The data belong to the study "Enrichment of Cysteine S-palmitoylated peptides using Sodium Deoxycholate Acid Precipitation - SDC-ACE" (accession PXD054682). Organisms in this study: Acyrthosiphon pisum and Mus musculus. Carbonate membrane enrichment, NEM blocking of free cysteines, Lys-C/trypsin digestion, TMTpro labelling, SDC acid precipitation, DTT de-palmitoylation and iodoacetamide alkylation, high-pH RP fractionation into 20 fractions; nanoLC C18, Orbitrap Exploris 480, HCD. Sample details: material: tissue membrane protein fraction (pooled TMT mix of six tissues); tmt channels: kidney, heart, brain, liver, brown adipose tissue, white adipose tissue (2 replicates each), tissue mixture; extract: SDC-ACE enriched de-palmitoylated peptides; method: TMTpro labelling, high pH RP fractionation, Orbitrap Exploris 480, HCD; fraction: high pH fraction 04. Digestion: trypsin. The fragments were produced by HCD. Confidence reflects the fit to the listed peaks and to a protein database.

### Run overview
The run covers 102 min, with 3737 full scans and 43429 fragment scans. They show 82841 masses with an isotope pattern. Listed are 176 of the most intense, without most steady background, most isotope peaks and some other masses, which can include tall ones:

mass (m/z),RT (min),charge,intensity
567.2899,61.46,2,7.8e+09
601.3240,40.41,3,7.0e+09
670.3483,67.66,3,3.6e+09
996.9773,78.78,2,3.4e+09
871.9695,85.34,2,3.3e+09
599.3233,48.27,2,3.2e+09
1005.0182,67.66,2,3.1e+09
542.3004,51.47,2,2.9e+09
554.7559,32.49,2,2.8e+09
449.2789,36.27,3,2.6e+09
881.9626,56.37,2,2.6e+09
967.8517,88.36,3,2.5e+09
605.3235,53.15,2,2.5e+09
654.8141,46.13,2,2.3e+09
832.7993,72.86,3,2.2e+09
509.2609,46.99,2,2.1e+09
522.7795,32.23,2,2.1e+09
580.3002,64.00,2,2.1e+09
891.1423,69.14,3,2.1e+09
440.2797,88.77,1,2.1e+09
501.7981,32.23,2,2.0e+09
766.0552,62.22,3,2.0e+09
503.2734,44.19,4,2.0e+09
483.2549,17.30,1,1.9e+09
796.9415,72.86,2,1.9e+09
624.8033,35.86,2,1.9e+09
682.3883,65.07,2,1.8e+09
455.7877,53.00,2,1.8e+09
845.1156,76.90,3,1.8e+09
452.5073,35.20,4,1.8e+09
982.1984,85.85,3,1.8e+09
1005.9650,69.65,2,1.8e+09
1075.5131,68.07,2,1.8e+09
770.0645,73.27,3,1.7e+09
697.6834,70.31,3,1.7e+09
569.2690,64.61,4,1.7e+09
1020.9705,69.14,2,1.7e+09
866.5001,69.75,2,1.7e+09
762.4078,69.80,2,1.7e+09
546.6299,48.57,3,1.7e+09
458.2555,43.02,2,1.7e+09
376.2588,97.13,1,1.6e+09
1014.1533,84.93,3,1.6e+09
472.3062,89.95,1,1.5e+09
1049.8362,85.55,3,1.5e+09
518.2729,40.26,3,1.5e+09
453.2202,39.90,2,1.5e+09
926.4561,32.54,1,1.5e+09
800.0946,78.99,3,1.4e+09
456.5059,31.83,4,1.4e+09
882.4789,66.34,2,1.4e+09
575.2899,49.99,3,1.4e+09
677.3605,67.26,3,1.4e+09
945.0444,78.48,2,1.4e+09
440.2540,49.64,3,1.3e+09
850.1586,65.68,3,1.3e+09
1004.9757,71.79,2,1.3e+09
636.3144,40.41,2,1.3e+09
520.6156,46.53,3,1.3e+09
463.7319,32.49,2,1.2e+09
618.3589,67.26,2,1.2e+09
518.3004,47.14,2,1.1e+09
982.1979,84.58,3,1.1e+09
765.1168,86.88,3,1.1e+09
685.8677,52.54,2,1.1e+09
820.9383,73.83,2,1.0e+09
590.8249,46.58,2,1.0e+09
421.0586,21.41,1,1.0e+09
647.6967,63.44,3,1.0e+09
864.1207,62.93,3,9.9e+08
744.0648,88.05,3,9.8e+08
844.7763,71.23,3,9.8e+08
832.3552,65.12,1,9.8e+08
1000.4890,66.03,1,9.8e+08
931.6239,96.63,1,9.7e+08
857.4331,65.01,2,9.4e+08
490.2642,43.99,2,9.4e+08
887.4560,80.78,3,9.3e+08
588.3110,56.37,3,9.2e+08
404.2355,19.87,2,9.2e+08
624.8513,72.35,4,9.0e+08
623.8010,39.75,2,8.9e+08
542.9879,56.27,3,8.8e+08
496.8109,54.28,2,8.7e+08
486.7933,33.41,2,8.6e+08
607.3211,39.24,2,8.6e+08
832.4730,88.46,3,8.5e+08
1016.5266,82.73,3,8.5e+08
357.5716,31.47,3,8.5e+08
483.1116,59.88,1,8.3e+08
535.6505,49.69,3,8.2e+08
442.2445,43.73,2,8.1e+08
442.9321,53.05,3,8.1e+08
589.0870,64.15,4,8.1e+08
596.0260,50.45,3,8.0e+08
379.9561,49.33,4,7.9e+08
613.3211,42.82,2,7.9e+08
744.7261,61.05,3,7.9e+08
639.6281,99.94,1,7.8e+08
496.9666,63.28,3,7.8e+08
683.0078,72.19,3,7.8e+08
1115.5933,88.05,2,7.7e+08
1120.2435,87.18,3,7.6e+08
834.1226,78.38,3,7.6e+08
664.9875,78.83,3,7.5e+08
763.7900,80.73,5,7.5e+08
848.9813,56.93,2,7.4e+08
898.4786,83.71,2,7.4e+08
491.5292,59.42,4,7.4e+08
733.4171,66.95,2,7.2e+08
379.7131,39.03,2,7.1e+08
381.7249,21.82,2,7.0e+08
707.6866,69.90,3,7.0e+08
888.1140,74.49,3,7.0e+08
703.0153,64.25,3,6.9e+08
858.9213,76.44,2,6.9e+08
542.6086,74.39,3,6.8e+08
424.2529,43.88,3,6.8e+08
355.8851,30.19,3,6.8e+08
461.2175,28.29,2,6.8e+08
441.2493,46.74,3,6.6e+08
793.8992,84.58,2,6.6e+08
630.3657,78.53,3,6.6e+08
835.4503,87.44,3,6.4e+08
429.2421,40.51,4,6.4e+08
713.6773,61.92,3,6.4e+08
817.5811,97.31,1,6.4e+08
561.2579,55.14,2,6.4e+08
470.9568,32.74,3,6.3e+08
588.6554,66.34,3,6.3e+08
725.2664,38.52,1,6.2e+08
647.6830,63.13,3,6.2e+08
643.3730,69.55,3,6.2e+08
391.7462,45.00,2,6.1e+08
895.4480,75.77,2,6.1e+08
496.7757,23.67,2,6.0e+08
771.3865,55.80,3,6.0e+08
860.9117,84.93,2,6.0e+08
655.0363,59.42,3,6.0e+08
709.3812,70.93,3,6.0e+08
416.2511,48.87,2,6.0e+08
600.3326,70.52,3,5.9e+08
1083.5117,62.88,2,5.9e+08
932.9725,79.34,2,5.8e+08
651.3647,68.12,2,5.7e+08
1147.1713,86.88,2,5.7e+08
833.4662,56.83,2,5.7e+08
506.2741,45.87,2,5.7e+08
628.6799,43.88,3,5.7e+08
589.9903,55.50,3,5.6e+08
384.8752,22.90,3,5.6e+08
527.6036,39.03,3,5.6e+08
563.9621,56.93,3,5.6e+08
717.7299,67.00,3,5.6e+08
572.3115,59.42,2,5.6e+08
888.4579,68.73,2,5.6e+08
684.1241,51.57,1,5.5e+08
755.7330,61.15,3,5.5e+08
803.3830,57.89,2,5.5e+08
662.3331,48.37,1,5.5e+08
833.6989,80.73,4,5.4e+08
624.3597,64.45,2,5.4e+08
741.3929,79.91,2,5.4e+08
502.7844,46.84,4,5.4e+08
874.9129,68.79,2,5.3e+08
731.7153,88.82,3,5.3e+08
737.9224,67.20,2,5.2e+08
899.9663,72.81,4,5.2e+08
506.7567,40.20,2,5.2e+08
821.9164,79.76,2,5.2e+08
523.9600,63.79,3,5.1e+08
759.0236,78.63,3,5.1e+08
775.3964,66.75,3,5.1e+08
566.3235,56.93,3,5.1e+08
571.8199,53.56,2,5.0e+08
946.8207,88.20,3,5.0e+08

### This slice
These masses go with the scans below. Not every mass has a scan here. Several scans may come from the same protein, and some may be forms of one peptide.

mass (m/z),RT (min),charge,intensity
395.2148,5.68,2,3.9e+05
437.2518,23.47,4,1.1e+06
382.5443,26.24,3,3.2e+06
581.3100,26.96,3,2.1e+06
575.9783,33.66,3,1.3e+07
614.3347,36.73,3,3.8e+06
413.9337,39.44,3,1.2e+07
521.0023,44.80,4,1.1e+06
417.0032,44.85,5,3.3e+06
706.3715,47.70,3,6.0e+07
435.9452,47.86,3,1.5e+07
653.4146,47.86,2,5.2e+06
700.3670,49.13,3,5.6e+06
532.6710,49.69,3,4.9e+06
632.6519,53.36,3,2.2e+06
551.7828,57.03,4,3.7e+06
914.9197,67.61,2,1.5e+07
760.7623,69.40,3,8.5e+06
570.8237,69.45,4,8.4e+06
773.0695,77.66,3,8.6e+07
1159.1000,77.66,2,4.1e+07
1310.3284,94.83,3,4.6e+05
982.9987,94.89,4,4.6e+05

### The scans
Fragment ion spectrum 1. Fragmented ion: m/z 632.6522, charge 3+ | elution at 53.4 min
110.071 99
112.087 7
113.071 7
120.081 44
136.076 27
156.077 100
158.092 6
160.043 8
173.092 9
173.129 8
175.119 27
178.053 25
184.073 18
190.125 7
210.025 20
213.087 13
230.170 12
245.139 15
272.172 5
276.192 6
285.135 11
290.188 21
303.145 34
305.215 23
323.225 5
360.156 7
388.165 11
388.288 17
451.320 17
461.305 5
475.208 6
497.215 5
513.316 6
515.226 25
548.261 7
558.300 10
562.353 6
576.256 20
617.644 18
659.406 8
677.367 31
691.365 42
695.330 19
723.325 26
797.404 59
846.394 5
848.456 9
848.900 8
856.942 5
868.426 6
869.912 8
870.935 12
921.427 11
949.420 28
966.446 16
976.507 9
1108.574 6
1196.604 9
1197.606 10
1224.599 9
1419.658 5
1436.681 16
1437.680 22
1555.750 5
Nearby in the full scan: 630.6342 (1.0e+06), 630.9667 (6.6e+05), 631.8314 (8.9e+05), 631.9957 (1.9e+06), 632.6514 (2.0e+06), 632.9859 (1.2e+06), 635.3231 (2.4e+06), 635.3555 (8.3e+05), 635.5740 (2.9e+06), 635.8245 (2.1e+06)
Top candidate: RTGC[Carbamidomethyl]TFPEK[TMTpro]PDFH, confident
Peaks accounted for: {"156.08": "y1", "303.15": "y2", "515.23": "y4", "158.09": "b3^2+", "475.21": "b4", "576.26": "b5", "723.33": "b6", "949.42": "b8", "691.37": "b9^2+", "797.40": "b11^2+", "870.94": "b12^2+", "285.14": "y2-H2O", "497.22": "y4-H2O", "548.26": "a5", "695.33": "a6", "921.43": "a8", "213.09": "internal PD", "360.16": "internal PDF", "562.35": "internal EK[TMTpro]", "659.41": "internal PEK[TMTpro]", "110.07": "H immonium", "112.09": "R-NH3 immonium", "120.08": "F immonium", "305.22": "whole tag"}

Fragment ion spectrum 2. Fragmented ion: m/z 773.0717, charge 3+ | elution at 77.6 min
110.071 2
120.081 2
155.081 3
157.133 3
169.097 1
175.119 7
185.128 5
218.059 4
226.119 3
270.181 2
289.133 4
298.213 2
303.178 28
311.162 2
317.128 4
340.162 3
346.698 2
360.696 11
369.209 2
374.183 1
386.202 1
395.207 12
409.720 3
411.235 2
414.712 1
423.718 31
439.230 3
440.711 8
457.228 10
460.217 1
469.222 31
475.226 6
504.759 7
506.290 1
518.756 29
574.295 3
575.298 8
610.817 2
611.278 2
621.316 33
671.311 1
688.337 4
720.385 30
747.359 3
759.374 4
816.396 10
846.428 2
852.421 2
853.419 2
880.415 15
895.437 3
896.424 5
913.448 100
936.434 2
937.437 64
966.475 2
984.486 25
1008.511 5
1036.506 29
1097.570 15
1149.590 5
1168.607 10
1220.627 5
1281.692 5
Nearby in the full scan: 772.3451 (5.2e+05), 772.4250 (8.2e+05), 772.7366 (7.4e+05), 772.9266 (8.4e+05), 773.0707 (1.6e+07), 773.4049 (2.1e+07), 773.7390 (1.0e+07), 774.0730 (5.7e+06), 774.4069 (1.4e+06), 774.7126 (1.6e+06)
Top candidate: [TMTpro]-GSGDVC[Carbamidomethyl]GVLALAPGANVGDGAR, confident
Peaks accounted for: {"175.12": "y1", "303.18": "y3", "475.23": "y5", "574.30": "y6", "688.34": "y7", "759.37": "y8", "816.40": "y9", "913.45": "y10", "457.23": "y10^2+", "984.49": "y11", "1097.57": "y12", "1168.61": "y13", "1281.69": "y14", "506.29": "b3", "621.32": "b4", "720.39": "b5", "880.42": "b6", "937.44": "b7", "1036.51": "b8", "1149.59": "b9", "1220.63": "b10", "671.31": "y7-NH3", "895.44": "y10-H2O", "896.42": "y10-NH3", "966.48": "y11-H2O", "852.42": "a6", "1008.51": "a8", "155.08": "internal PG", "157.13": "internal LA-CO", "169.10": "internal AP", "185.13": "internal LA", "218.06": "internal C[Carbamidomethyl]G", "226.12": "internal APG", "270.18": "internal GVL", "298.21": "internal LAL", "317.13": "internal VC[Carbamidomethyl]G", "340.16": "internal PGAN", "439.23": "internal PGANV"}

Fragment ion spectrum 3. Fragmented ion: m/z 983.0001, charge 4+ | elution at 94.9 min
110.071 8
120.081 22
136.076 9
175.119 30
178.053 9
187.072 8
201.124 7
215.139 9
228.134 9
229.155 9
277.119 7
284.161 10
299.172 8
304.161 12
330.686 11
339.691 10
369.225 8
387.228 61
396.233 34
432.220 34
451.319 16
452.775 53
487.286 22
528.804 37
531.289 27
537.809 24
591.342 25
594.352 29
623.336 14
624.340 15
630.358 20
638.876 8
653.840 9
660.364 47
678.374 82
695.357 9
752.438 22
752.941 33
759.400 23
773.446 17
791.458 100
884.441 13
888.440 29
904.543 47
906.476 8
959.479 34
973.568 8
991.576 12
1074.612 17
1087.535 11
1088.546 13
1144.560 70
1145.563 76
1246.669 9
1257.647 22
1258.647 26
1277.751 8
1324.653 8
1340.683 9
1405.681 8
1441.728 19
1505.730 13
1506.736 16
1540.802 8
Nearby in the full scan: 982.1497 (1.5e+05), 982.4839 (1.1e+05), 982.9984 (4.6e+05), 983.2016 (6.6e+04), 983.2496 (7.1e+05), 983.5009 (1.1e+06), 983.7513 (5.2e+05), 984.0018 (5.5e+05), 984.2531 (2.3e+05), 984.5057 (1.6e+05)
Top candidate: [TMTpro]-ASGASILSTLANLEGEETFEVTM[Oxidation]LGQAEEVVQER, confident
Peaks accounted for: {"175.12": "y1", "304.16": "y2", "432.22": "y3", "531.29": "y4", "630.36": "y5", "759.40": "y6", "888.44": "y7", "959.48": "y8", "1087.54": "y9", "1144.56": "y10", "1257.65": "y11", "1505.73": "y13", "591.34": "b4", "678.37": "b5", "791.46": "b6", "904.54": "b7", "991.58": "b8", "1340.68": "y12-CH4SO", "1441.73": "y13-CH4SO", "1540.80": "y14-CH4SO", "660.36": "b5-H2O", "773.45": "b6-H2O", "973.57": "b8-H2O", "1074.61": "b9-H2O", "187.07": "internal EG", "201.12": "internal SI", "215.14": "internal TL", "228.13": "internal NL", "277.12": "internal FE", "299.17": "internal LAN", "120.08": "F immonium", "1088.55": "y9 isotope", "1145.56": "y10 isotope", "1258.65": "y11 isotope", "1506.74": "y13 isotope"}

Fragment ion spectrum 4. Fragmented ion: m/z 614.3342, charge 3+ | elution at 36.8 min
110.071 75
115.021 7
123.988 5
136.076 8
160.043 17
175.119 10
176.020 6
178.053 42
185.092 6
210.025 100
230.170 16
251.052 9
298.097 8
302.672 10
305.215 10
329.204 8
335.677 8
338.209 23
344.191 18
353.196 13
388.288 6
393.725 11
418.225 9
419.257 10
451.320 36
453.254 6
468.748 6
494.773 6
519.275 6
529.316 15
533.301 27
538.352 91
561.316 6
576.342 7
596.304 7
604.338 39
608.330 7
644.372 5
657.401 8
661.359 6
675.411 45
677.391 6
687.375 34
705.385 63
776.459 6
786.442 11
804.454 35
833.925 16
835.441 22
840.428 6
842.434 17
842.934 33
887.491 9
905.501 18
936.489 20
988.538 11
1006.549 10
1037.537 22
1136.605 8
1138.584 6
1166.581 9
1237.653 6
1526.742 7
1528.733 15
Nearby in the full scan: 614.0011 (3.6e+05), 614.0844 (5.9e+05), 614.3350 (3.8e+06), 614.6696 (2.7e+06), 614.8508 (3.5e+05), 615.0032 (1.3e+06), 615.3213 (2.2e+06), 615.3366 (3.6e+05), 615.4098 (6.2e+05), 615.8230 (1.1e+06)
Top candidate: [TMTpro]-NNATVTTC[Carbamidomethyl]HSK[TMTpro], confident
Peaks accounted for: {"451.32": "y1", "538.35": "y2", "675.41": "y3", "338.21": "y3^2+", "835.44": "y4", "418.23": "y4^2+", "936.49": "y5", "468.75": "y5^2+", "1037.54": "y6", "519.28": "y6^2+", "1136.61": "y7", "1237.65": "y8", "419.26": "b1", "533.30": "b2", "604.34": "b3", "705.39": "b4", "804.45": "b5", "905.50": "b6", "1006.55": "b7", "1166.58": "b8", "657.40": "y3-H2O", "329.20": "y3-H2O^2+", "687.38": "b4-H2O", "786.44": "b5-H2O", "887.49": "b6-H2O", "988.54": "b7-H2O", "576.34": "a3", "677.39": "a4", "776.46": "a5", "1138.58": "a8", "608.33": "precursor-H2O^3+", "298.10": "internal C[Carbamidomethyl]H", "110.07": "H immonium", "305.22": "whole tag"}

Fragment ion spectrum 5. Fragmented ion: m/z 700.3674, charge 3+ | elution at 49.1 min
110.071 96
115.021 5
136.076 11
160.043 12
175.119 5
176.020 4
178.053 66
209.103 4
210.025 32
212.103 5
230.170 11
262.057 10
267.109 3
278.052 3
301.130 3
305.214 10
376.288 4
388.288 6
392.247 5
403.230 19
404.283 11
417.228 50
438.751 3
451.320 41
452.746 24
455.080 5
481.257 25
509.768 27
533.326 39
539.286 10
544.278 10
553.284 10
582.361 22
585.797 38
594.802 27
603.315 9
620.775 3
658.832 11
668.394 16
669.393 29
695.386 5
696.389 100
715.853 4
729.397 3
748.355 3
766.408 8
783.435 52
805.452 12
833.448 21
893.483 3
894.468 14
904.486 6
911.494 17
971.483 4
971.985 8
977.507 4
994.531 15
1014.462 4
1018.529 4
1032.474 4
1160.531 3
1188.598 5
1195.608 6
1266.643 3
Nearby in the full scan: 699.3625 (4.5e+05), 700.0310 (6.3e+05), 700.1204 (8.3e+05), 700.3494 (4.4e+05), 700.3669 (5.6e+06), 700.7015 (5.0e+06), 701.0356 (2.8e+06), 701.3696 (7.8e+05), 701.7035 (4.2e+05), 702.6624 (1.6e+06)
Top candidate: [TMTpro]-VEYHAGGST[Dehydrated]QNSMK[TMTpro], fairly confident
Peaks accounted for: {"451.32": "y1", "582.36": "y2", "669.39": "y3", "783.44": "y4", "911.49": "y5", "994.53": "y6", "1195.61": "y9", "1266.64": "y10", "404.28": "b1", "533.33": "b2", "696.39": "b3", "833.45": "b4", "417.23": "b4^2+", "904.49": "b5", "452.75": "b5^2+", "481.26": "b6^2+", "1018.53": "b7", "509.77": "b7^2+", "553.28": "b8^2+", "1188.60": "b9", "594.80": "b9^2+", "658.83": "b10^2+", "715.85": "b11^2+", "766.41": "y4-NH3", "893.48": "y5-H2O", "894.47": "y5-NH3", "977.51": "y6-NH3", "544.28": "b8-H2O^2+", "585.80": "b9-H2O^2+", "376.29": "a1", "668.39": "a3", "805.45": "a4", "209.10": "internal HA", "212.10": "internal T[Dehydrated]Q", "301.13": "internal YH", "110.07": "H immonium", "136.08": "Y immonium", "305.21": "whole tag"}

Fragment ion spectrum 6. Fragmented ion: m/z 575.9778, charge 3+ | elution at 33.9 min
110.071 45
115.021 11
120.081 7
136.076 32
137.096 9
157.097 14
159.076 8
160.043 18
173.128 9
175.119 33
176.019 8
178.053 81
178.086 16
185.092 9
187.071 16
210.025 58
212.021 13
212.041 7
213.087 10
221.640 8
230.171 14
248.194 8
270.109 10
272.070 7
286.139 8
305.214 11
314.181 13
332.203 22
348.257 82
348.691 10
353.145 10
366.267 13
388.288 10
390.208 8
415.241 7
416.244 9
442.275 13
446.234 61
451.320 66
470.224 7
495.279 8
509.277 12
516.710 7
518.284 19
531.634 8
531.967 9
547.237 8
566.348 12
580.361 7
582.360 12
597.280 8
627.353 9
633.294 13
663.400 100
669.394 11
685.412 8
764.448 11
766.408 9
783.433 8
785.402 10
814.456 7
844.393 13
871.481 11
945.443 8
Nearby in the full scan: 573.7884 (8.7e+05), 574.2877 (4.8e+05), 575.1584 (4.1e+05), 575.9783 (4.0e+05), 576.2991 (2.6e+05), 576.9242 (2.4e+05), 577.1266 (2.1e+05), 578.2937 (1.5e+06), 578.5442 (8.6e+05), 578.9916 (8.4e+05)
Against scan 5, the neutral mass is about 373.17 Da lighter. Recurring here: that scan's y1, y2, y3 and y4.
Top candidate: [TMTpro]-HAGGSTQNSMK[TMTpro], confident
Peaks accounted for: {"451.32": "y1", "582.36": "y2", "669.39": "y3", "783.43": "y4", "442.28": "b1", "221.64": "b1^2+", "627.35": "b4", "314.18": "b4^2+", "766.41": "y4-NH3", "348.69": "b5-H2O^2+", "110.07": "H immonium", "305.21": "whole tag"}

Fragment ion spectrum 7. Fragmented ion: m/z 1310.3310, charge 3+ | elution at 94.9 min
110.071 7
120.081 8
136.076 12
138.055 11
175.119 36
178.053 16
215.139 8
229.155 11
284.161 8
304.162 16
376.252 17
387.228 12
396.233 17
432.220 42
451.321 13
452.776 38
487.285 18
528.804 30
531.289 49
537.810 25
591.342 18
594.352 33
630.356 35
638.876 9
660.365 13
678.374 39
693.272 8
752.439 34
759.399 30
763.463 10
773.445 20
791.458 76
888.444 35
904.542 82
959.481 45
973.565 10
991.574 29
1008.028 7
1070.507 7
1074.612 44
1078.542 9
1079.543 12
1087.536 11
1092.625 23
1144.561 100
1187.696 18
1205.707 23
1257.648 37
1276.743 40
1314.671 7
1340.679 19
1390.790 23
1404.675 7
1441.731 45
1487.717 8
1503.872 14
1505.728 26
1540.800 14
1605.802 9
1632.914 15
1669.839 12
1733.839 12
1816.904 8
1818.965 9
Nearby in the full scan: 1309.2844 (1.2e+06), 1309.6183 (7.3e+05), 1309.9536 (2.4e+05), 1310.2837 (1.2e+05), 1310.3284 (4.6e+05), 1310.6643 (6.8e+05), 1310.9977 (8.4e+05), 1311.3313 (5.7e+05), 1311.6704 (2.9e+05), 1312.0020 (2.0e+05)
Same neutral mass as scan 3, at another charge and at about the same time. Recurring here: that scan's y5, y6, y7, y8, y9, y10, y11 and y13.
Top candidate: [TMTpro]-ASGASILSTLANLEGEETFEVTM[Oxidation]LGQAEEVVQER, confident
Peaks accounted for: {"175.12": "y1", "304.16": "y2", "432.22": "y3", "531.29": "y4", "630.36": "y5", "759.40": "y6", "888.44": "y7", "959.48": "y8", "1087.54": "y9", "1144.56": "y10", "1257.65": "y11", "1404.68": "y12", "1505.73": "y13", "1733.84": "y15", "376.25": "b1", "591.34": "b4", "678.37": "b5", "791.46": "b6", "904.54": "b7", "991.57": "b8", "1092.63": "b9", "1205.71": "b10", "1276.74": "b11", "1390.79": "b12", "1503.87": "b13", "1632.91": "b14", "1818.97": "b16", "1070.51": "y9-NH3", "1340.68": "y12-CH4SO", "1441.73": "y13-CH4SO", "1487.72": "y13-H2O", "1540.80": "y14-CH4SO", "1669.84": "y15-CH4SO", "1816.90": "y16-CH4SO", "660.37": "b5-H2O", "773.45": "b6-H2O", "973.57": "b8-H2O", "1074.61": "b9-H2O", "1187.70": "b10-H2O", "763.46": "a6", "215.14": "internal TL", "120.08": "F immonium"}

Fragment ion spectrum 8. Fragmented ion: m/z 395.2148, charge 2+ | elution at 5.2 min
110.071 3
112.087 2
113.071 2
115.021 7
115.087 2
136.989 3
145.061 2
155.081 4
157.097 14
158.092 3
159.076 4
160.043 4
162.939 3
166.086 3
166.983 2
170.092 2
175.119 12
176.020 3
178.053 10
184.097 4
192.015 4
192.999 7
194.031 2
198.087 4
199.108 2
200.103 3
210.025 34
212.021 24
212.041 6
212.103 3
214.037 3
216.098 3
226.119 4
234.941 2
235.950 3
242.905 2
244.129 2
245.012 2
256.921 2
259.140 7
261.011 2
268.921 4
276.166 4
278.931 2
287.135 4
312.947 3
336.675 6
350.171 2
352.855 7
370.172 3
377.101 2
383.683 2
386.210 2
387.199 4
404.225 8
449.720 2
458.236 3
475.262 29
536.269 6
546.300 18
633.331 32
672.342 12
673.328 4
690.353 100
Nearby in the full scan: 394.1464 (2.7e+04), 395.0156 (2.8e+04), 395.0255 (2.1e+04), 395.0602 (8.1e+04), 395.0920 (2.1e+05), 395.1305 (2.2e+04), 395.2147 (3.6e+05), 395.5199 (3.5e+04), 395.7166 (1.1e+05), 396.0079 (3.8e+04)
Top candidate: VGSAAQTR, confident
Peaks accounted for: {"175.12": "y1", "276.17": "y2", "404.23": "y3", "475.26": "y4", "546.30": "y5", "633.33": "y6", "690.35": "y7", "157.10": "b2", "244.13": "b3", "158.09": "y1-NH3", "259.14": "y2-NH3", "387.20": "y3-NH3", "458.24": "y4-NH3", "672.34": "y7-H2O", "673.33": "y7-NH3", "336.68": "y7-H2O^2+", "226.12": "b3-H2O", "145.06": "internal GS", "159.08": "internal SA", "198.09": "internal GSA-H2O", "200.10": "internal AQ", "216.10": "internal GSA", "287.14": "internal GSAA", "112.09": "R-NH3 immonium"}

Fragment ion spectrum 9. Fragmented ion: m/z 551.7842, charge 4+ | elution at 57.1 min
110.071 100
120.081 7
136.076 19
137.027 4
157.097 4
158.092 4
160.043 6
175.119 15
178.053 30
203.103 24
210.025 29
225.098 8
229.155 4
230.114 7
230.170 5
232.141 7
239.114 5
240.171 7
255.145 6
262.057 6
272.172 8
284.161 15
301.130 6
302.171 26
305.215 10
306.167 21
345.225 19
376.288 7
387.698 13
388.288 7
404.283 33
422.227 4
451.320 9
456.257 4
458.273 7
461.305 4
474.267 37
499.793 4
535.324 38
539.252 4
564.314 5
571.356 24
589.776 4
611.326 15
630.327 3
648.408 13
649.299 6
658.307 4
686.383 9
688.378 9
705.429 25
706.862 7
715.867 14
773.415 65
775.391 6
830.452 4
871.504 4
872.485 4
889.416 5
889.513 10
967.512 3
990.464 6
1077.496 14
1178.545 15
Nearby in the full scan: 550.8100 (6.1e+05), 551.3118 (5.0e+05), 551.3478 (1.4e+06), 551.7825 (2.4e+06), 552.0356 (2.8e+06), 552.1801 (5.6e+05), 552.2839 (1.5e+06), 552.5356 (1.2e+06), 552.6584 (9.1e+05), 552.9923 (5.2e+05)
Top candidate: [TMTpro]-VMLGPSHTSTDYHELGR, confident
Peaks accounted for: {"175.12": "y1", "232.14": "y2", "345.23": "y3", "474.27": "y4", "611.33": "y5", "306.17": "y5^2+", "387.70": "y6^2+", "889.42": "y7", "990.46": "y8", "1077.50": "y9", "539.25": "y9^2+", "1178.55": "y10", "589.78": "y10^2+", "658.31": "y11^2+", "404.28": "b1", "535.32": "b2", "648.41": "b3", "705.43": "b4", "889.51": "b6", "564.31": "b8^2+", "715.87": "b11^2+", "158.09": "y1-NH3", "456.26": "y4-H2O", "649.30": "y11-H2O^2+", "871.50": "b6-H2O", "706.86": "b11-H2O^2+", "376.29": "a1", "225.10": "internal SH", "239.11": "internal HT", "301.13": "internal YH", "110.07": "H immonium", "136.08": "Y immonium", "305.22": "whole tag"}

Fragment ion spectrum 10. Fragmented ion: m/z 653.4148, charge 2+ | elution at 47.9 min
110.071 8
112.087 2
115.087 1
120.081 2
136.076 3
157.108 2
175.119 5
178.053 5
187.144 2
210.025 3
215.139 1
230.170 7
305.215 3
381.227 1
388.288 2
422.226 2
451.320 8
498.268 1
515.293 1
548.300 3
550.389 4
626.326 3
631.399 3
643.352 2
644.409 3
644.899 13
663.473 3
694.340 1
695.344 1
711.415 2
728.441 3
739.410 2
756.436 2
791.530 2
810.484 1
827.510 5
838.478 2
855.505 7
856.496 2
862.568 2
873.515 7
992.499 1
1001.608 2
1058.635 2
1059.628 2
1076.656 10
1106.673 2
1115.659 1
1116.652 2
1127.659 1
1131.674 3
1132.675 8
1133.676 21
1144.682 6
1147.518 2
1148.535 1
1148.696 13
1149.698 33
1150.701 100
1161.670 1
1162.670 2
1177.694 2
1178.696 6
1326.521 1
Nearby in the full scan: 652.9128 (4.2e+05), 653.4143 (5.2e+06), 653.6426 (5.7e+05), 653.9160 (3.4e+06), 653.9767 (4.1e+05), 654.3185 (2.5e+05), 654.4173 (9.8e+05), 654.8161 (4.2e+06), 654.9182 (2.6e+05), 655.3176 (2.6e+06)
Top candidate: RSTVAQLVK[TMTpro], leaning / RSTVAQIVK[TMTpro], doubtful
The I/L forms fit the peaks equally well.
Peaks accounted for, taking the likeliest candidate: {"451.32": "y1", "550.39": "y2", "663.47": "y3", "791.53": "y4", "862.57": "y5", "515.29": "b5", "643.35": "b6", "756.44": "b7", "855.51": "b8", "498.27": "b5-NH3", "626.33": "b6-NH3", "739.41": "b7-NH3", "838.48": "b8-NH3", "728.44": "a7", "827.51": "a8", "644.41": "precursor-H2O^2+", "644.90": "precursor-NH3^2+", "112.09": "R-NH3 immonium", "305.22": "whole tag"}

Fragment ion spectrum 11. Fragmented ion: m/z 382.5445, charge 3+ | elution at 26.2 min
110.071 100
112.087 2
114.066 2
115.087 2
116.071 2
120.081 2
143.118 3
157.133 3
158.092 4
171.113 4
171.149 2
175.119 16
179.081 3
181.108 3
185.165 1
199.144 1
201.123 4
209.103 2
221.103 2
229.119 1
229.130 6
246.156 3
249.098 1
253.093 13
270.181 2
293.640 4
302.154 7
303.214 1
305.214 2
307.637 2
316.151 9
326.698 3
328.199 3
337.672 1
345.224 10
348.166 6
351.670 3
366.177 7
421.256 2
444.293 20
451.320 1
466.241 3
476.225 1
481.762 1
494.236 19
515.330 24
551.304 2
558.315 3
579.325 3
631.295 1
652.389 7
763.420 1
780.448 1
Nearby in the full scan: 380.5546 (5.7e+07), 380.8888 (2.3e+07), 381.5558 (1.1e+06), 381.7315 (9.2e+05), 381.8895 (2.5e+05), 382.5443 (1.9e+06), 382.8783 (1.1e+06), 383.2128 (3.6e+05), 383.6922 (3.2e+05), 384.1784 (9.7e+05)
Top candidate: HDLQHAVVAR, confident
Peaks accounted for: {"175.12": "y1", "246.16": "y2", "345.22": "y3", "444.29": "y4", "515.33": "y5", "652.39": "y6", "326.70": "y6^2+", "780.45": "y7", "253.09": "b2", "366.18": "b3", "494.24": "b4", "631.30": "b5", "316.15": "b5^2+", "351.67": "b6^2+", "158.09": "y1-NH3", "229.13": "y2-NH3", "328.20": "y3-NH3", "763.42": "y7-NH3", "348.17": "b3-H2O", "476.23": "b4-H2O", "307.64": "b5-NH3^2+", "466.24": "a4", "143.12": "internal AV-CO", "171.11": "internal AV", "171.15": "internal VV-CO", "181.11": "internal HA-CO", "199.14": "internal VV", "201.12": "internal DL-CO", "209.10": "internal HA", "229.12": "internal DL", "270.18": "internal AVV", "110.07": "H immonium", "112.09": "R-NH3 immonium"}

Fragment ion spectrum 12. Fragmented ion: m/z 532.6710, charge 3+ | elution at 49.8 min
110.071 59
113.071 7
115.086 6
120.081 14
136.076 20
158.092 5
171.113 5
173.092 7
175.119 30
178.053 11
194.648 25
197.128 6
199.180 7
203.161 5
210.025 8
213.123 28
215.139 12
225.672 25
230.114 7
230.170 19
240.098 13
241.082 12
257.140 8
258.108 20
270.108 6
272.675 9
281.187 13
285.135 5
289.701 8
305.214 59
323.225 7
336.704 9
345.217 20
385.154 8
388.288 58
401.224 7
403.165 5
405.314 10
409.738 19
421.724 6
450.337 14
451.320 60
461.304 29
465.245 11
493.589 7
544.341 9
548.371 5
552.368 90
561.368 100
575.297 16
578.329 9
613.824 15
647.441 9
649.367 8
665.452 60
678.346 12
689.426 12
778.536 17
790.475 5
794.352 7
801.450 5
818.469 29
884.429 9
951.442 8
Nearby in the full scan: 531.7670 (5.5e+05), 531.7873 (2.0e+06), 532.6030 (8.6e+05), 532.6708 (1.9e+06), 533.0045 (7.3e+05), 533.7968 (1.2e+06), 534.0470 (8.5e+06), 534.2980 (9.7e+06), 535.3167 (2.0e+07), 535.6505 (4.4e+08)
Top candidate: K[TMTpro]QQEILTK[TMTpro], tentative / [TMTpro]-KQQEILTK[TMTpro], tentative
Too few site-determining ions to place the modification firmly.
Peaks accounted for, taking the likeliest candidate: {"451.32": "y1", "552.37": "y2", "665.45": "y3", "778.54": "y4", "561.37": "b2", "281.19": "b2^2+", "689.43": "b3", "345.22": "b3^2+", "818.47": "b4", "409.74": "b4^2+", "647.44": "y3-H2O", "544.34": "b2-NH3", "272.68": "b2-NH3^2+", "336.70": "b3-NH3^2+", "801.45": "b4-NH3", "401.22": "b4-NH3^2+", "405.31": "a1", "790.48": "a4", "197.13": "internal LT-H2O", "215.14": "internal LT", "230.11": "internal QE-CO", "240.10": "internal QE-H2O", "258.11": "internal QE", "305.21": "whole tag"}

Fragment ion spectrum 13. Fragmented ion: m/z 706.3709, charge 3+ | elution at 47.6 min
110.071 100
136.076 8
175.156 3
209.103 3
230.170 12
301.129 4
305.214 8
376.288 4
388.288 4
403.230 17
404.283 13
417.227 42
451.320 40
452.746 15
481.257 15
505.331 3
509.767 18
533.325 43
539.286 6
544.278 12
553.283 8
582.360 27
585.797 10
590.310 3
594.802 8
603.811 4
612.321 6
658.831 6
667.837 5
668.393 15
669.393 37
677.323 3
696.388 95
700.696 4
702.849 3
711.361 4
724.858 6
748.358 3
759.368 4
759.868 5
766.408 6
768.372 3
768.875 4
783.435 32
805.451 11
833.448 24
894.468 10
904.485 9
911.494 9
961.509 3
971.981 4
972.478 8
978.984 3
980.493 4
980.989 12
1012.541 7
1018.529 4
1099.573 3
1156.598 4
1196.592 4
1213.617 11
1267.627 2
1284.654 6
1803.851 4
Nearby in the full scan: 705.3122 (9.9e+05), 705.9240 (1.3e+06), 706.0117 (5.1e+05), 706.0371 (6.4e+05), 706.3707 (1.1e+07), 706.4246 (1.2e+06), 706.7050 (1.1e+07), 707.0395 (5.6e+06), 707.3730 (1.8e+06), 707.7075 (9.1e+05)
Against scan 5, this peptide measures about 18.01 Da heavier. The peaks in common include scan 5's b7, b7^2+, b8^2+, y1, y2, y3, y4 and y5. Moved by the same mass, divided by the ion's charge: scan 5's b9^2+ to 603.81, b10^2+ to 667.84, b11^2+ to 724.86, y6 to 1012.54, y9 to 1213.62.
Top candidate: [TMTpro]-VEYHAGGSTQNSMK[TMTpro], confident
Peaks accounted for: {"451.32": "y1", "582.36": "y2", "669.39": "y3", "783.44": "y4", "911.49": "y5", "1012.54": "y6", "1099.57": "y7", "1156.60": "y8", "1213.62": "y9", "1284.65": "y10", "711.36": "y11^2+", "404.28": "b1", "533.33": "b2", "696.39": "b3", "833.45": "b4", "417.23": "b4^2+", "904.49": "b5", "452.75": "b5^2+", "961.51": "b6", "481.26": "b6^2+", "1018.53": "b7", "509.77": "b7^2+", "553.28": "b8^2+", "603.81": "b9^2+", "667.84": "b10^2+", "724.86": "b11^2+", "768.37": "b12^2+", "766.41": "y4-NH3", "894.47": "y5-NH3", "1196.59": "y9-NH3", "1267.63": "y10-NH3", "702.85": "y11-NH3^2+", "544.28": "b8-H2O^2+", "594.80": "b9-H2O^2+", "658.83": "b10-H2O^2+", "759.37": "b12-H2O^2+", "759.87": "b12-NH3^2+", "376.29": "a1", "505.33": "a2", "668.39": "a3", "805.45": "a4", "700.70": "precursor-NH3^3+", "209.10": "internal HA", "301.13": "internal YH", "110.07": "H immonium", "136.08": "Y immonium", "305.21": "whole tag", "768.88": "b12^2+ isotope"}

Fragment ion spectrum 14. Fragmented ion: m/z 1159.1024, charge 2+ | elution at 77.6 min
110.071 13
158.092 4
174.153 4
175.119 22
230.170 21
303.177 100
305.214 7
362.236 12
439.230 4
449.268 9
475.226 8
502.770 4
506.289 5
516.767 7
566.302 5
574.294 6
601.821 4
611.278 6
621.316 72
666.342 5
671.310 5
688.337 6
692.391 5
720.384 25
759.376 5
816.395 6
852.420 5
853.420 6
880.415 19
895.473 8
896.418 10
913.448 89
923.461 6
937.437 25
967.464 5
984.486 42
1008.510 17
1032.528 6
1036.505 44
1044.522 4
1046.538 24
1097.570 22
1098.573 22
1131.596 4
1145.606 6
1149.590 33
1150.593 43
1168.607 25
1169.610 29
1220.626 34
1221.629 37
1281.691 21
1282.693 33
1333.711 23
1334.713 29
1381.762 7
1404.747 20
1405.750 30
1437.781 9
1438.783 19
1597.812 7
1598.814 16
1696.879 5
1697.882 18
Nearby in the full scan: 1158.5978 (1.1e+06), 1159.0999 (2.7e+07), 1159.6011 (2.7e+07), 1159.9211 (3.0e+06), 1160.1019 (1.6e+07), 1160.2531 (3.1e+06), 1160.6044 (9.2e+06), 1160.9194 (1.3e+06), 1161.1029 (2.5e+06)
Same neutral mass as scan 2, in a different charge state and at about the same time. Shared peaks include scan 2's y7, y8, y9, y10, y11, y12, y13 and y14.
Top candidate: [TMTpro]-GSGDVC[Carbamidomethyl]GVLALAPGANVGDGAR, confident
Peaks accounted for: {"175.12": "y1", "303.18": "y3", "475.23": "y5", "574.29": "y6", "688.34": "y7", "759.38": "y8", "816.40": "y9", "913.45": "y10", "984.49": "y11", "1097.57": "y12", "1168.61": "y13", "1281.69": "y14", "1437.78": "y16", "1597.81": "y17", "1696.88": "y18", "362.24": "b1", "449.27": "b2", "506.29": "b3", "621.32": "b4", "720.38": "b5", "880.42": "b6", "937.44": "b7", "1036.51": "b8", "1149.59": "b9", "1220.63": "b10", "1333.71": "b11", "1404.75": "b12", "158.09": "y1-NH3", "671.31": "y7-NH3", "896.42": "y10-NH3", "967.46": "y11-NH3", "692.39": "a5", "852.42": "a6", "1008.51": "a8", "1150.59": "precursor-NH3^2+", "439.23": "internal PGANV", "305.21": "whole tag", "853.42": "a6 isotope", "1098.57": "y12 isotope", "1169.61": "y13 isotope", "1221.63": "b10 isotope", "1334.71": "b11 isotope", "1405.75": "b12 isotope"}

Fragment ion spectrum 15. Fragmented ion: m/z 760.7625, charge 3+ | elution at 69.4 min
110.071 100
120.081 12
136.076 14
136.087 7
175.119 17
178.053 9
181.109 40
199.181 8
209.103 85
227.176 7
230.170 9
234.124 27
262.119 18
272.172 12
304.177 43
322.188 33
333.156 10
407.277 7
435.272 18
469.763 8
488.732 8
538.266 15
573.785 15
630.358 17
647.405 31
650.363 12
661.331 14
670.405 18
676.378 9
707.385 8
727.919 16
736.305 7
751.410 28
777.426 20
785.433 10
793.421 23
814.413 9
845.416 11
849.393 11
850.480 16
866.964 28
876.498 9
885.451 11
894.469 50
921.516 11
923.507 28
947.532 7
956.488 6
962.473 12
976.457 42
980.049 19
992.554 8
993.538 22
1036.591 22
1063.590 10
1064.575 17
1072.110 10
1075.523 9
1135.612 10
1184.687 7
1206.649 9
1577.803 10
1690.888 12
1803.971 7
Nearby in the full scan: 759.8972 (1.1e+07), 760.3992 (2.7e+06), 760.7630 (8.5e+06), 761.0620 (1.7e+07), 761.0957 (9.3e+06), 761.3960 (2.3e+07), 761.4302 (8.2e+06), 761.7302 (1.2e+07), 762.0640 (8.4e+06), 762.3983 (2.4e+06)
Top candidate: HALIIYDDLSK[TMTpro]QAVAYR, confident
Peaks accounted for: {"175.12": "y1", "707.39": "y6", "670.41": "y9^2+", "727.92": "y10^2+", "785.43": "y11^2+", "866.96": "y12^2+", "923.51": "y13^2+", "980.05": "y14^2+", "1036.59": "y15^2+", "1072.11": "y16^2+", "209.10": "b2", "322.19": "b3", "435.27": "b4", "1063.59": "y16-NH3^2+", "304.18": "b3-H2O", "181.11": "a2", "407.28": "a4", "199.18": "internal LI-CO", "227.18": "internal LI", "110.07": "H immonium", "136.08": "Y immonium"}

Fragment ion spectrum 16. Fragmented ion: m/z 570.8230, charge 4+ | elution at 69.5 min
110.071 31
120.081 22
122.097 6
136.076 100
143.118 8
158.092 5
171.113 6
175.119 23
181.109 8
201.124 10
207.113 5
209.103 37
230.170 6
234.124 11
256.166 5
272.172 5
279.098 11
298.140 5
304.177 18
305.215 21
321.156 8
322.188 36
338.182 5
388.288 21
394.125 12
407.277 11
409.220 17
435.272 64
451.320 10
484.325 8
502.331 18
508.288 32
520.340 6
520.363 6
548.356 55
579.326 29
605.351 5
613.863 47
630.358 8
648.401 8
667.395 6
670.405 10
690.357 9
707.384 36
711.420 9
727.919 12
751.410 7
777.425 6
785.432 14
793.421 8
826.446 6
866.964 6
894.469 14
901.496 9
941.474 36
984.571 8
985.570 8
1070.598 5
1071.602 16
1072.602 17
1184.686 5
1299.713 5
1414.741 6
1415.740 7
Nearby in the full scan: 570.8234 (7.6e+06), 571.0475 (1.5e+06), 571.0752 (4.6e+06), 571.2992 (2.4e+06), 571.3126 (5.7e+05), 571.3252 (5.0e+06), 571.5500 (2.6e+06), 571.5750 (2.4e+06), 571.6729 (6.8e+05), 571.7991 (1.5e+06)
The same neutral mass as scan 15, in a different charge state and at about the same time. The peaks in common include that scan's b3, b4, y1, y6, y9^2+, y10^2+, y11^2+ and y12^2+.
Top candidate: HALIIYDDLSK[TMTpro]QAVAYR, confident
Peaks accounted for: {"175.12": "y1", "338.18": "y2", "409.22": "y3", "508.29": "y4", "579.33": "y5", "707.38": "y6", "613.86": "y8^2+", "670.41": "y9^2+", "727.92": "y10^2+", "785.43": "y11^2+", "866.96": "y12^2+", "209.10": "b2", "322.19": "b3", "435.27": "b4", "548.36": "b5", "711.42": "b6", "826.45": "b7", "941.47": "b8", "158.09": "y1-NH3", "321.16": "y2-NH3", "690.36": "y6-NH3", "605.35": "y8-NH3^2+", "304.18": "b3-H2O", "181.11": "a2", "407.28": "a4", "520.36": "a5", "143.12": "internal AV-CO", "171.11": "internal AV", "201.12": "internal LS", "279.10": "internal YD", "394.13": "internal YDD", "502.33": "internal SK[TMTpro]-H2O", "520.34": "internal SK[TMTpro]", "648.40": "internal SK[TMTpro]Q", "110.07": "H immonium", "136.08": "Y immonium", "305.22": "whole tag"}

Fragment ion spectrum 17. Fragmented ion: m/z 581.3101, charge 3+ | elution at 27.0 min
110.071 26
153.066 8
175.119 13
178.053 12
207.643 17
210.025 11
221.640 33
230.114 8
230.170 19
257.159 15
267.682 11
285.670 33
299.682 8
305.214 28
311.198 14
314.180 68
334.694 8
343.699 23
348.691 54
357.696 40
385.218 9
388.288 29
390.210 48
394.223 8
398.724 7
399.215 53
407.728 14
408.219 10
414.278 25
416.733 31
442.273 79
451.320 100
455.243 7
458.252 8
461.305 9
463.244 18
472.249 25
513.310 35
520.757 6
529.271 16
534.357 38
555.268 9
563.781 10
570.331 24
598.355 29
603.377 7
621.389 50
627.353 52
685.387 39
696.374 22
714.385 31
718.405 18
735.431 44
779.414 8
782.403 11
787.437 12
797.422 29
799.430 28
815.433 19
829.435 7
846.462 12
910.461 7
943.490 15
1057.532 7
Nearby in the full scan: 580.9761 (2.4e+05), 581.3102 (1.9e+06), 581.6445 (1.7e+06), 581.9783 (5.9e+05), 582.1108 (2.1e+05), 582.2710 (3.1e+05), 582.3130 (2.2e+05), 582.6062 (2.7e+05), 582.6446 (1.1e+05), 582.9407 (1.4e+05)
Compared with scan 6, this peptide measures about 16.00 Da heavier. Recurring here: that scan's b1, b1^2+, b4, b4^2+ and y1. Shifted by that mass: that scan's y2 to 598.36, y3 to 685.39, y4 to 799.43.
Top candidate: [TMTpro]-HAGGSTQNSM[Oxidation]K[TMTpro], confident
Peaks accounted for: {"451.32": "y1", "598.36": "y2", "299.68": "y2^2+", "685.39": "y3", "799.43": "y4", "442.27": "b1", "221.64": "b1^2+", "513.31": "b2", "257.16": "b2^2+", "570.33": "b3", "285.67": "b3^2+", "627.35": "b4", "314.18": "b4^2+", "714.39": "b5", "357.70": "b5^2+", "815.43": "b6", "408.22": "b6^2+", "943.49": "b7", "472.25": "b7^2+", "1057.53": "b8", "529.27": "b8^2+", "534.36": "y2-CH4SO", "267.68": "y2-CH4SO^2+", "621.39": "y3-CH4SO", "735.43": "y4-CH4SO", "782.40": "y4-NH3", "910.46": "y5-NH3", "455.24": "y5-H2O^2+", "696.37": "b5-H2O", "348.69": "b5-H2O^2+", "797.42": "b6-H2O", "399.22": "b6-H2O^2+", "463.24": "b7-H2O^2+", "520.76": "b8-NH3^2+", "563.78": "b9-H2O^2+", "414.28": "a1", "787.44": "a6", "230.11": "internal TQ", "110.07": "H immonium", "305.21": "whole tag"}

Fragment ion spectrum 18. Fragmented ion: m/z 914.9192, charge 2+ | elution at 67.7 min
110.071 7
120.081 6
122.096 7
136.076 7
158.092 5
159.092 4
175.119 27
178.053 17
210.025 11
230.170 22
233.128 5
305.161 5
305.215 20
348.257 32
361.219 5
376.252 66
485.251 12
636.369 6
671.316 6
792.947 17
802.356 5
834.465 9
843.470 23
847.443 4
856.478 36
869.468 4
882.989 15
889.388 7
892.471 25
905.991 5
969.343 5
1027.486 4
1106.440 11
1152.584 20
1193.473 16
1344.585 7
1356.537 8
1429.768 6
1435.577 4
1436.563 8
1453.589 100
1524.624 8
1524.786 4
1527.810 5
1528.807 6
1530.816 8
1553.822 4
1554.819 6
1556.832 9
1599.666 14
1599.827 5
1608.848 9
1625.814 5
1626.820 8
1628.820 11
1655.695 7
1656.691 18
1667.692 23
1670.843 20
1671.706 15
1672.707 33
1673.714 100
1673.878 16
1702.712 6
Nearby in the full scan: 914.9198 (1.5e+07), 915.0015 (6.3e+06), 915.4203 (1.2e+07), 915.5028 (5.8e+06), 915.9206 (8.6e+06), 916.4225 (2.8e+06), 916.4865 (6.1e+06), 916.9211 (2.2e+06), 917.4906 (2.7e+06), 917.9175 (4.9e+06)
Top candidate: [TMTpro]-APYSGC[Carbamidomethyl]SMGEYFR, confident
Peaks accounted for: {"175.12": "y1", "485.25": "y3", "671.32": "y5", "802.36": "y6", "889.39": "y7", "1106.44": "y9", "1193.47": "y10", "1356.54": "y11", "1453.59": "y12", "376.25": "b1", "636.37": "b3", "1027.49": "b7", "1344.59": "b10", "158.09": "y1-NH3", "305.16": "y2-NH3", "1435.58": "y12-H2O", "1436.56": "y12-NH3", "348.26": "a1", "120.08": "F immonium", "136.08": "Y immonium", "305.22": "whole tag"}

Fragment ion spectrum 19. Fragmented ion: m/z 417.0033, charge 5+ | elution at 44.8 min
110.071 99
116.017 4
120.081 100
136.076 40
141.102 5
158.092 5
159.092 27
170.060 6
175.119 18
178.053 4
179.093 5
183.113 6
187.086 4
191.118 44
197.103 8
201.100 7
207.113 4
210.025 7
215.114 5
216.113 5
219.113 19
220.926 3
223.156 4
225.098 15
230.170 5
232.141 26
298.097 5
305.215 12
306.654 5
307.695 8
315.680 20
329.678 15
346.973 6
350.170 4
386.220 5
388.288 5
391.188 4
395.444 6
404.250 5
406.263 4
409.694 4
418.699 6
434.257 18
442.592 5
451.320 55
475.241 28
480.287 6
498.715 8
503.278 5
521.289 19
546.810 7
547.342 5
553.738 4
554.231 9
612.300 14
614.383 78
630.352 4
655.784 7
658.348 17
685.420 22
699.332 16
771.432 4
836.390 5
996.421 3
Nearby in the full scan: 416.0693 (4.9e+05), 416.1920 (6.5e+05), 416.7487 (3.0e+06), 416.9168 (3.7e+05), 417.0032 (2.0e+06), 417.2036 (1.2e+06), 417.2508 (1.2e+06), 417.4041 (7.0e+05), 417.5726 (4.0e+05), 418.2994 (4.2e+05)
Top candidate: [TMTpro]-ESHIWQC[Carbamidomethyl]HSHGWGR, confident
Peaks accounted for: {"175.12": "y1", "232.14": "y2", "475.24": "y4", "612.30": "y5", "306.65": "y5^2+", "699.33": "y6", "350.17": "y6^2+", "836.39": "y7", "418.70": "y7^2+", "996.42": "y8", "498.72": "y8^2+", "655.78": "y10^2+", "434.26": "b1", "521.29": "b2", "658.35": "b3", "329.68": "b3^2+", "771.43": "b4", "386.22": "b4^2+", "158.09": "y1-NH3", "215.11": "y2-NH3", "201.10": "y3-NH3^2+", "409.69": "y7-H2O^2+", "553.74": "y9-H2O^2+", "554.23": "y9-NH3^2+", "503.28": "b2-H2O", "406.26": "a1", "630.35": "a3", "197.10": "internal SH-CO", "225.10": "internal SH", "298.10": "internal C[Carbamidomethyl]H", "110.07": "H immonium", "159.09": "W immonium", "305.22": "whole tag"}

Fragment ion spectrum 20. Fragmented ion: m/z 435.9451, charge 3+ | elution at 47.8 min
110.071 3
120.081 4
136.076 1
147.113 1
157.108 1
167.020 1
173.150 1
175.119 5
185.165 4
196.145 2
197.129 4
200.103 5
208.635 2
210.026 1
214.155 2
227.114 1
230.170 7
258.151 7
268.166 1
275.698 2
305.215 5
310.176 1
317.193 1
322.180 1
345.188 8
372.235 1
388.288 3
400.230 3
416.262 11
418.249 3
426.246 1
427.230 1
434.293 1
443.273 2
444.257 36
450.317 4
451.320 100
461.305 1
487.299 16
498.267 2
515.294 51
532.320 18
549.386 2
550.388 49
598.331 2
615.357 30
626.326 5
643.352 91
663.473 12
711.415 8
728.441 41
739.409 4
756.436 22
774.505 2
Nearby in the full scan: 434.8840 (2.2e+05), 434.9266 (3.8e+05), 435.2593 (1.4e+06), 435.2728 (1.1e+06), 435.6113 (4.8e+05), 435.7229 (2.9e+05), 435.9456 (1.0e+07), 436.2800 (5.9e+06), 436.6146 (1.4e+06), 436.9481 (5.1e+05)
Top candidate: RSTVAQLVK[TMTpro], leaning / RSTVAQIVK[TMTpro], doubtful
The I/L forms fit the peaks equally well.
Peaks accounted for, taking the likeliest candidate: {"451.32": "y1", "550.39": "y2", "275.70": "y2^2+", "663.47": "y3", "345.19": "b3", "444.26": "b4", "515.29": "b5", "258.15": "b5^2+", "643.35": "b6", "322.18": "b6^2+", "756.44": "b7", "434.29": "y1-NH3", "774.51": "y4-NH3", "227.11": "b2-NH3", "426.25": "b4-H2O", "427.23": "b4-NH3", "498.27": "b5-NH3", "626.33": "b6-NH3", "739.41": "b7-NH3", "317.19": "a3", "416.26": "a4", "487.30": "a5", "615.36": "a6", "728.44": "a7", "200.10": "internal AQ", "305.22": "whole tag"}

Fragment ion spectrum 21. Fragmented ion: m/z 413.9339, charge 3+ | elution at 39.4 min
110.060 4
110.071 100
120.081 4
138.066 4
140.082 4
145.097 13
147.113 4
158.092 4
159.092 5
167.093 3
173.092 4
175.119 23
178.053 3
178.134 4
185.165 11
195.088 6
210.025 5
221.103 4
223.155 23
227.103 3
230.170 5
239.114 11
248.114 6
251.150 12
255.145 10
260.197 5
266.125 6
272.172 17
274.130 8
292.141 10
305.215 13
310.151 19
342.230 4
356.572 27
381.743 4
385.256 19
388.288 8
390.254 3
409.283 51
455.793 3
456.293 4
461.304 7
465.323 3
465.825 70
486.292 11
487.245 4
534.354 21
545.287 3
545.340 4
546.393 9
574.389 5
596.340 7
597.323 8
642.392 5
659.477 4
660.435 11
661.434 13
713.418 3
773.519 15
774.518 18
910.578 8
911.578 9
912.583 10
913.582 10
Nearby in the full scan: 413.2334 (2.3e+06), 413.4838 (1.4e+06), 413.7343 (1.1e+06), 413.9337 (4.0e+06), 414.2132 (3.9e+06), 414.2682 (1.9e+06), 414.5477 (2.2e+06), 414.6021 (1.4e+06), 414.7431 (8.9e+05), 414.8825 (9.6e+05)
Top candidate: ATHIK[TMTpro]LPR, confident
Peaks accounted for: {"175.12": "y1", "272.17": "y2", "385.26": "y3", "409.28": "y4^2+", "465.83": "y5^2+", "534.35": "y6^2+", "356.57": "y6^3+", "390.25": "y7^3+", "173.09": "b2", "310.15": "b3", "158.09": "y1-NH3", "255.15": "y2-NH3", "292.14": "b3-H2O", "145.10": "a2", "221.10": "internal TH-H2O", "223.16": "internal HI-CO", "239.11": "internal TH", "251.15": "internal HI", "546.39": "internal IK[TMTpro]", "659.48": "internal IK[TMTpro]L", "110.07": "H immonium", "305.22": "whole tag"}

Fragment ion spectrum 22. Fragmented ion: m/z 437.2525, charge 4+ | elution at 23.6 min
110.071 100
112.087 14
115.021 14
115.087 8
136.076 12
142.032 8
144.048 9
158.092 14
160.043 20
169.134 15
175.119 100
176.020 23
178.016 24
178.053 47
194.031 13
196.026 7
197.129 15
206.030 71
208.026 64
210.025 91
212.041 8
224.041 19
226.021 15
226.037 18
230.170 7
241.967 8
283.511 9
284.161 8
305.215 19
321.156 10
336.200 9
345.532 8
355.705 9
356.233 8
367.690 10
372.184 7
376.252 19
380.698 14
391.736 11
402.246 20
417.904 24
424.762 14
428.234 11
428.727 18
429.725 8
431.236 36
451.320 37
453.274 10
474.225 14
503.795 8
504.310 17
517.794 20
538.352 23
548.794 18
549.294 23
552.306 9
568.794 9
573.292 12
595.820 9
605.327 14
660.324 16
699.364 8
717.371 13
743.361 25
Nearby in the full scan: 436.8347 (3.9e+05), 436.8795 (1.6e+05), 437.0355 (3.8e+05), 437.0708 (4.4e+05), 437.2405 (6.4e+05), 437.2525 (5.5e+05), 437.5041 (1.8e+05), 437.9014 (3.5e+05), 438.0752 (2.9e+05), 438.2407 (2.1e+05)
Top candidate: [TMTpro]-RHIHGESSSK[TMTpro], confident
Peaks accounted for: {"451.32": "y1", "538.35": "y2", "356.23": "b3^2+", "424.76": "b4^2+", "283.51": "b4^3+", "453.27": "b5^2+", "517.79": "b6^2+", "345.53": "b6^3+", "552.31": "b7-H2O^2+", "595.82": "b8-H2O^2+", "110.07": "H immonium", "112.09": "R-NH3 immonium", "305.22": "whole tag"}

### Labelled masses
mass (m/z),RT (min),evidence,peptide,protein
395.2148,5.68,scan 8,VGSAAQTR,Atp5f1a
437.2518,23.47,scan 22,[TMTpro]-RHIHGESSSK[TMTpro],Rims1
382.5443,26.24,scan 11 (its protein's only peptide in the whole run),HDLQHAVVAR,Cntnap2 (rests on one peptide)
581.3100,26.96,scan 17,[TMTpro]-HAGGSTQNSM[Oxidation]K[TMTpro],Adk
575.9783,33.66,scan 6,[TMTpro]-HAGGSTQNSMK[TMTpro],Adk
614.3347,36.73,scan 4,[TMTpro]-NNATVTTC[Carbamidomethyl]HSK[TMTpro],Mthfd1
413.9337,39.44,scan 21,ATHIK[TMTpro]LPR,Mthfd1
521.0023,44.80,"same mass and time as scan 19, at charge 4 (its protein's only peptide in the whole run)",[TMTpro]-ESHIWQC[Carbamidomethyl]HSHGWGR,Cd163 (rests on one peptide)
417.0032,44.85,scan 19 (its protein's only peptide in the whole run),[TMTpro]-ESHIWQC[Carbamidomethyl]HSHGWGR,Cd163 (rests on one peptide)
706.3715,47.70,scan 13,[TMTpro]-VEYHAGGSTQNSMK[TMTpro],Adk
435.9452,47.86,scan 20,RSTVAQLVK[TMTpro] (I or L uncertain),Atp5f1a
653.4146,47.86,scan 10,RSTVAQLVK[TMTpro] (I or L uncertain),Atp5f1a
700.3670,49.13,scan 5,[TMTpro]-VEYHAGGST[Dehydrated]QNSMK[TMTpro],Adk
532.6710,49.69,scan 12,K[TMTpro]QQEILTK[TMTpro] (site uncertain),Rims1 (or a close relative)
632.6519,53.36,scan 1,RTGC[Carbamidomethyl]TFPEK[TMTpro]PDFH,Adk
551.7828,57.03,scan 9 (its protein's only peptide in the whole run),[TMTpro]-VMLGPSHTSTDYHELGR,Slc4a3 (rests on one peptide)
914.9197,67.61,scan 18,[TMTpro]-APYSGC[Carbamidomethyl]SMGEYFR,Atp5f1a
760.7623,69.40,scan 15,HALIIYDDLSK[TMTpro]QAVAYR,Atp5f1a
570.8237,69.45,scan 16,HALIIYDDLSK[TMTpro]QAVAYR,Atp5f1a
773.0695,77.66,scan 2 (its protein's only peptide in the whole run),[TMTpro]-GSGDVC[Carbamidomethyl]GVLALAPGANVGDGAR,Nat14 (rests on one peptide)
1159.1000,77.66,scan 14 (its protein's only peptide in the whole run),[TMTpro]-GSGDVC[Carbamidomethyl]GVLALAPGANVGDGAR,Nat14 (rests on one peptide)
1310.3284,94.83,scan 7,[TMTpro]-ASGASILSTLANLEGEETFEVTM[Oxidation]LGQAEEVVQER,Tcp1
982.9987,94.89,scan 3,[TMTpro]-ASGASILSTLANLEGEETFEVTM[Oxidation]LGQAEEVVQER,Tcp1

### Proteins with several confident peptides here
- Scans 1, 5, 6, 13 and 17: 3 peptides of Adenosine kinase (Adk, P55264). These scans cover residues 74-87 and 349-361 of its 361 residues.
- Scans 4 and 21: 2 peptides of C-1-tetrahydrofolate synthase, cytoplasmic (Mthfd1, Q922D8). These scans cover residues 67-74 and 188-198 of its 935 residues.
- Scans 8, 10, 15, 16, 18 and 20: 4 peptides of ATP synthase F(1) complex subunit alpha, mitochondrial (Atp5f1a, Q03265). These scans cover residues 253-261, 289-301, 306-322 and 417-424 of its 553 residues.
- Scans 12 and 22: 2 peptides of Regulating synaptic membrane exocytosis protein 1 (Rims1, Q99NE5). These scans cover residues 190-197 and 722-731 of its 1463 residues. 1 of the peptides could also come from a close relative.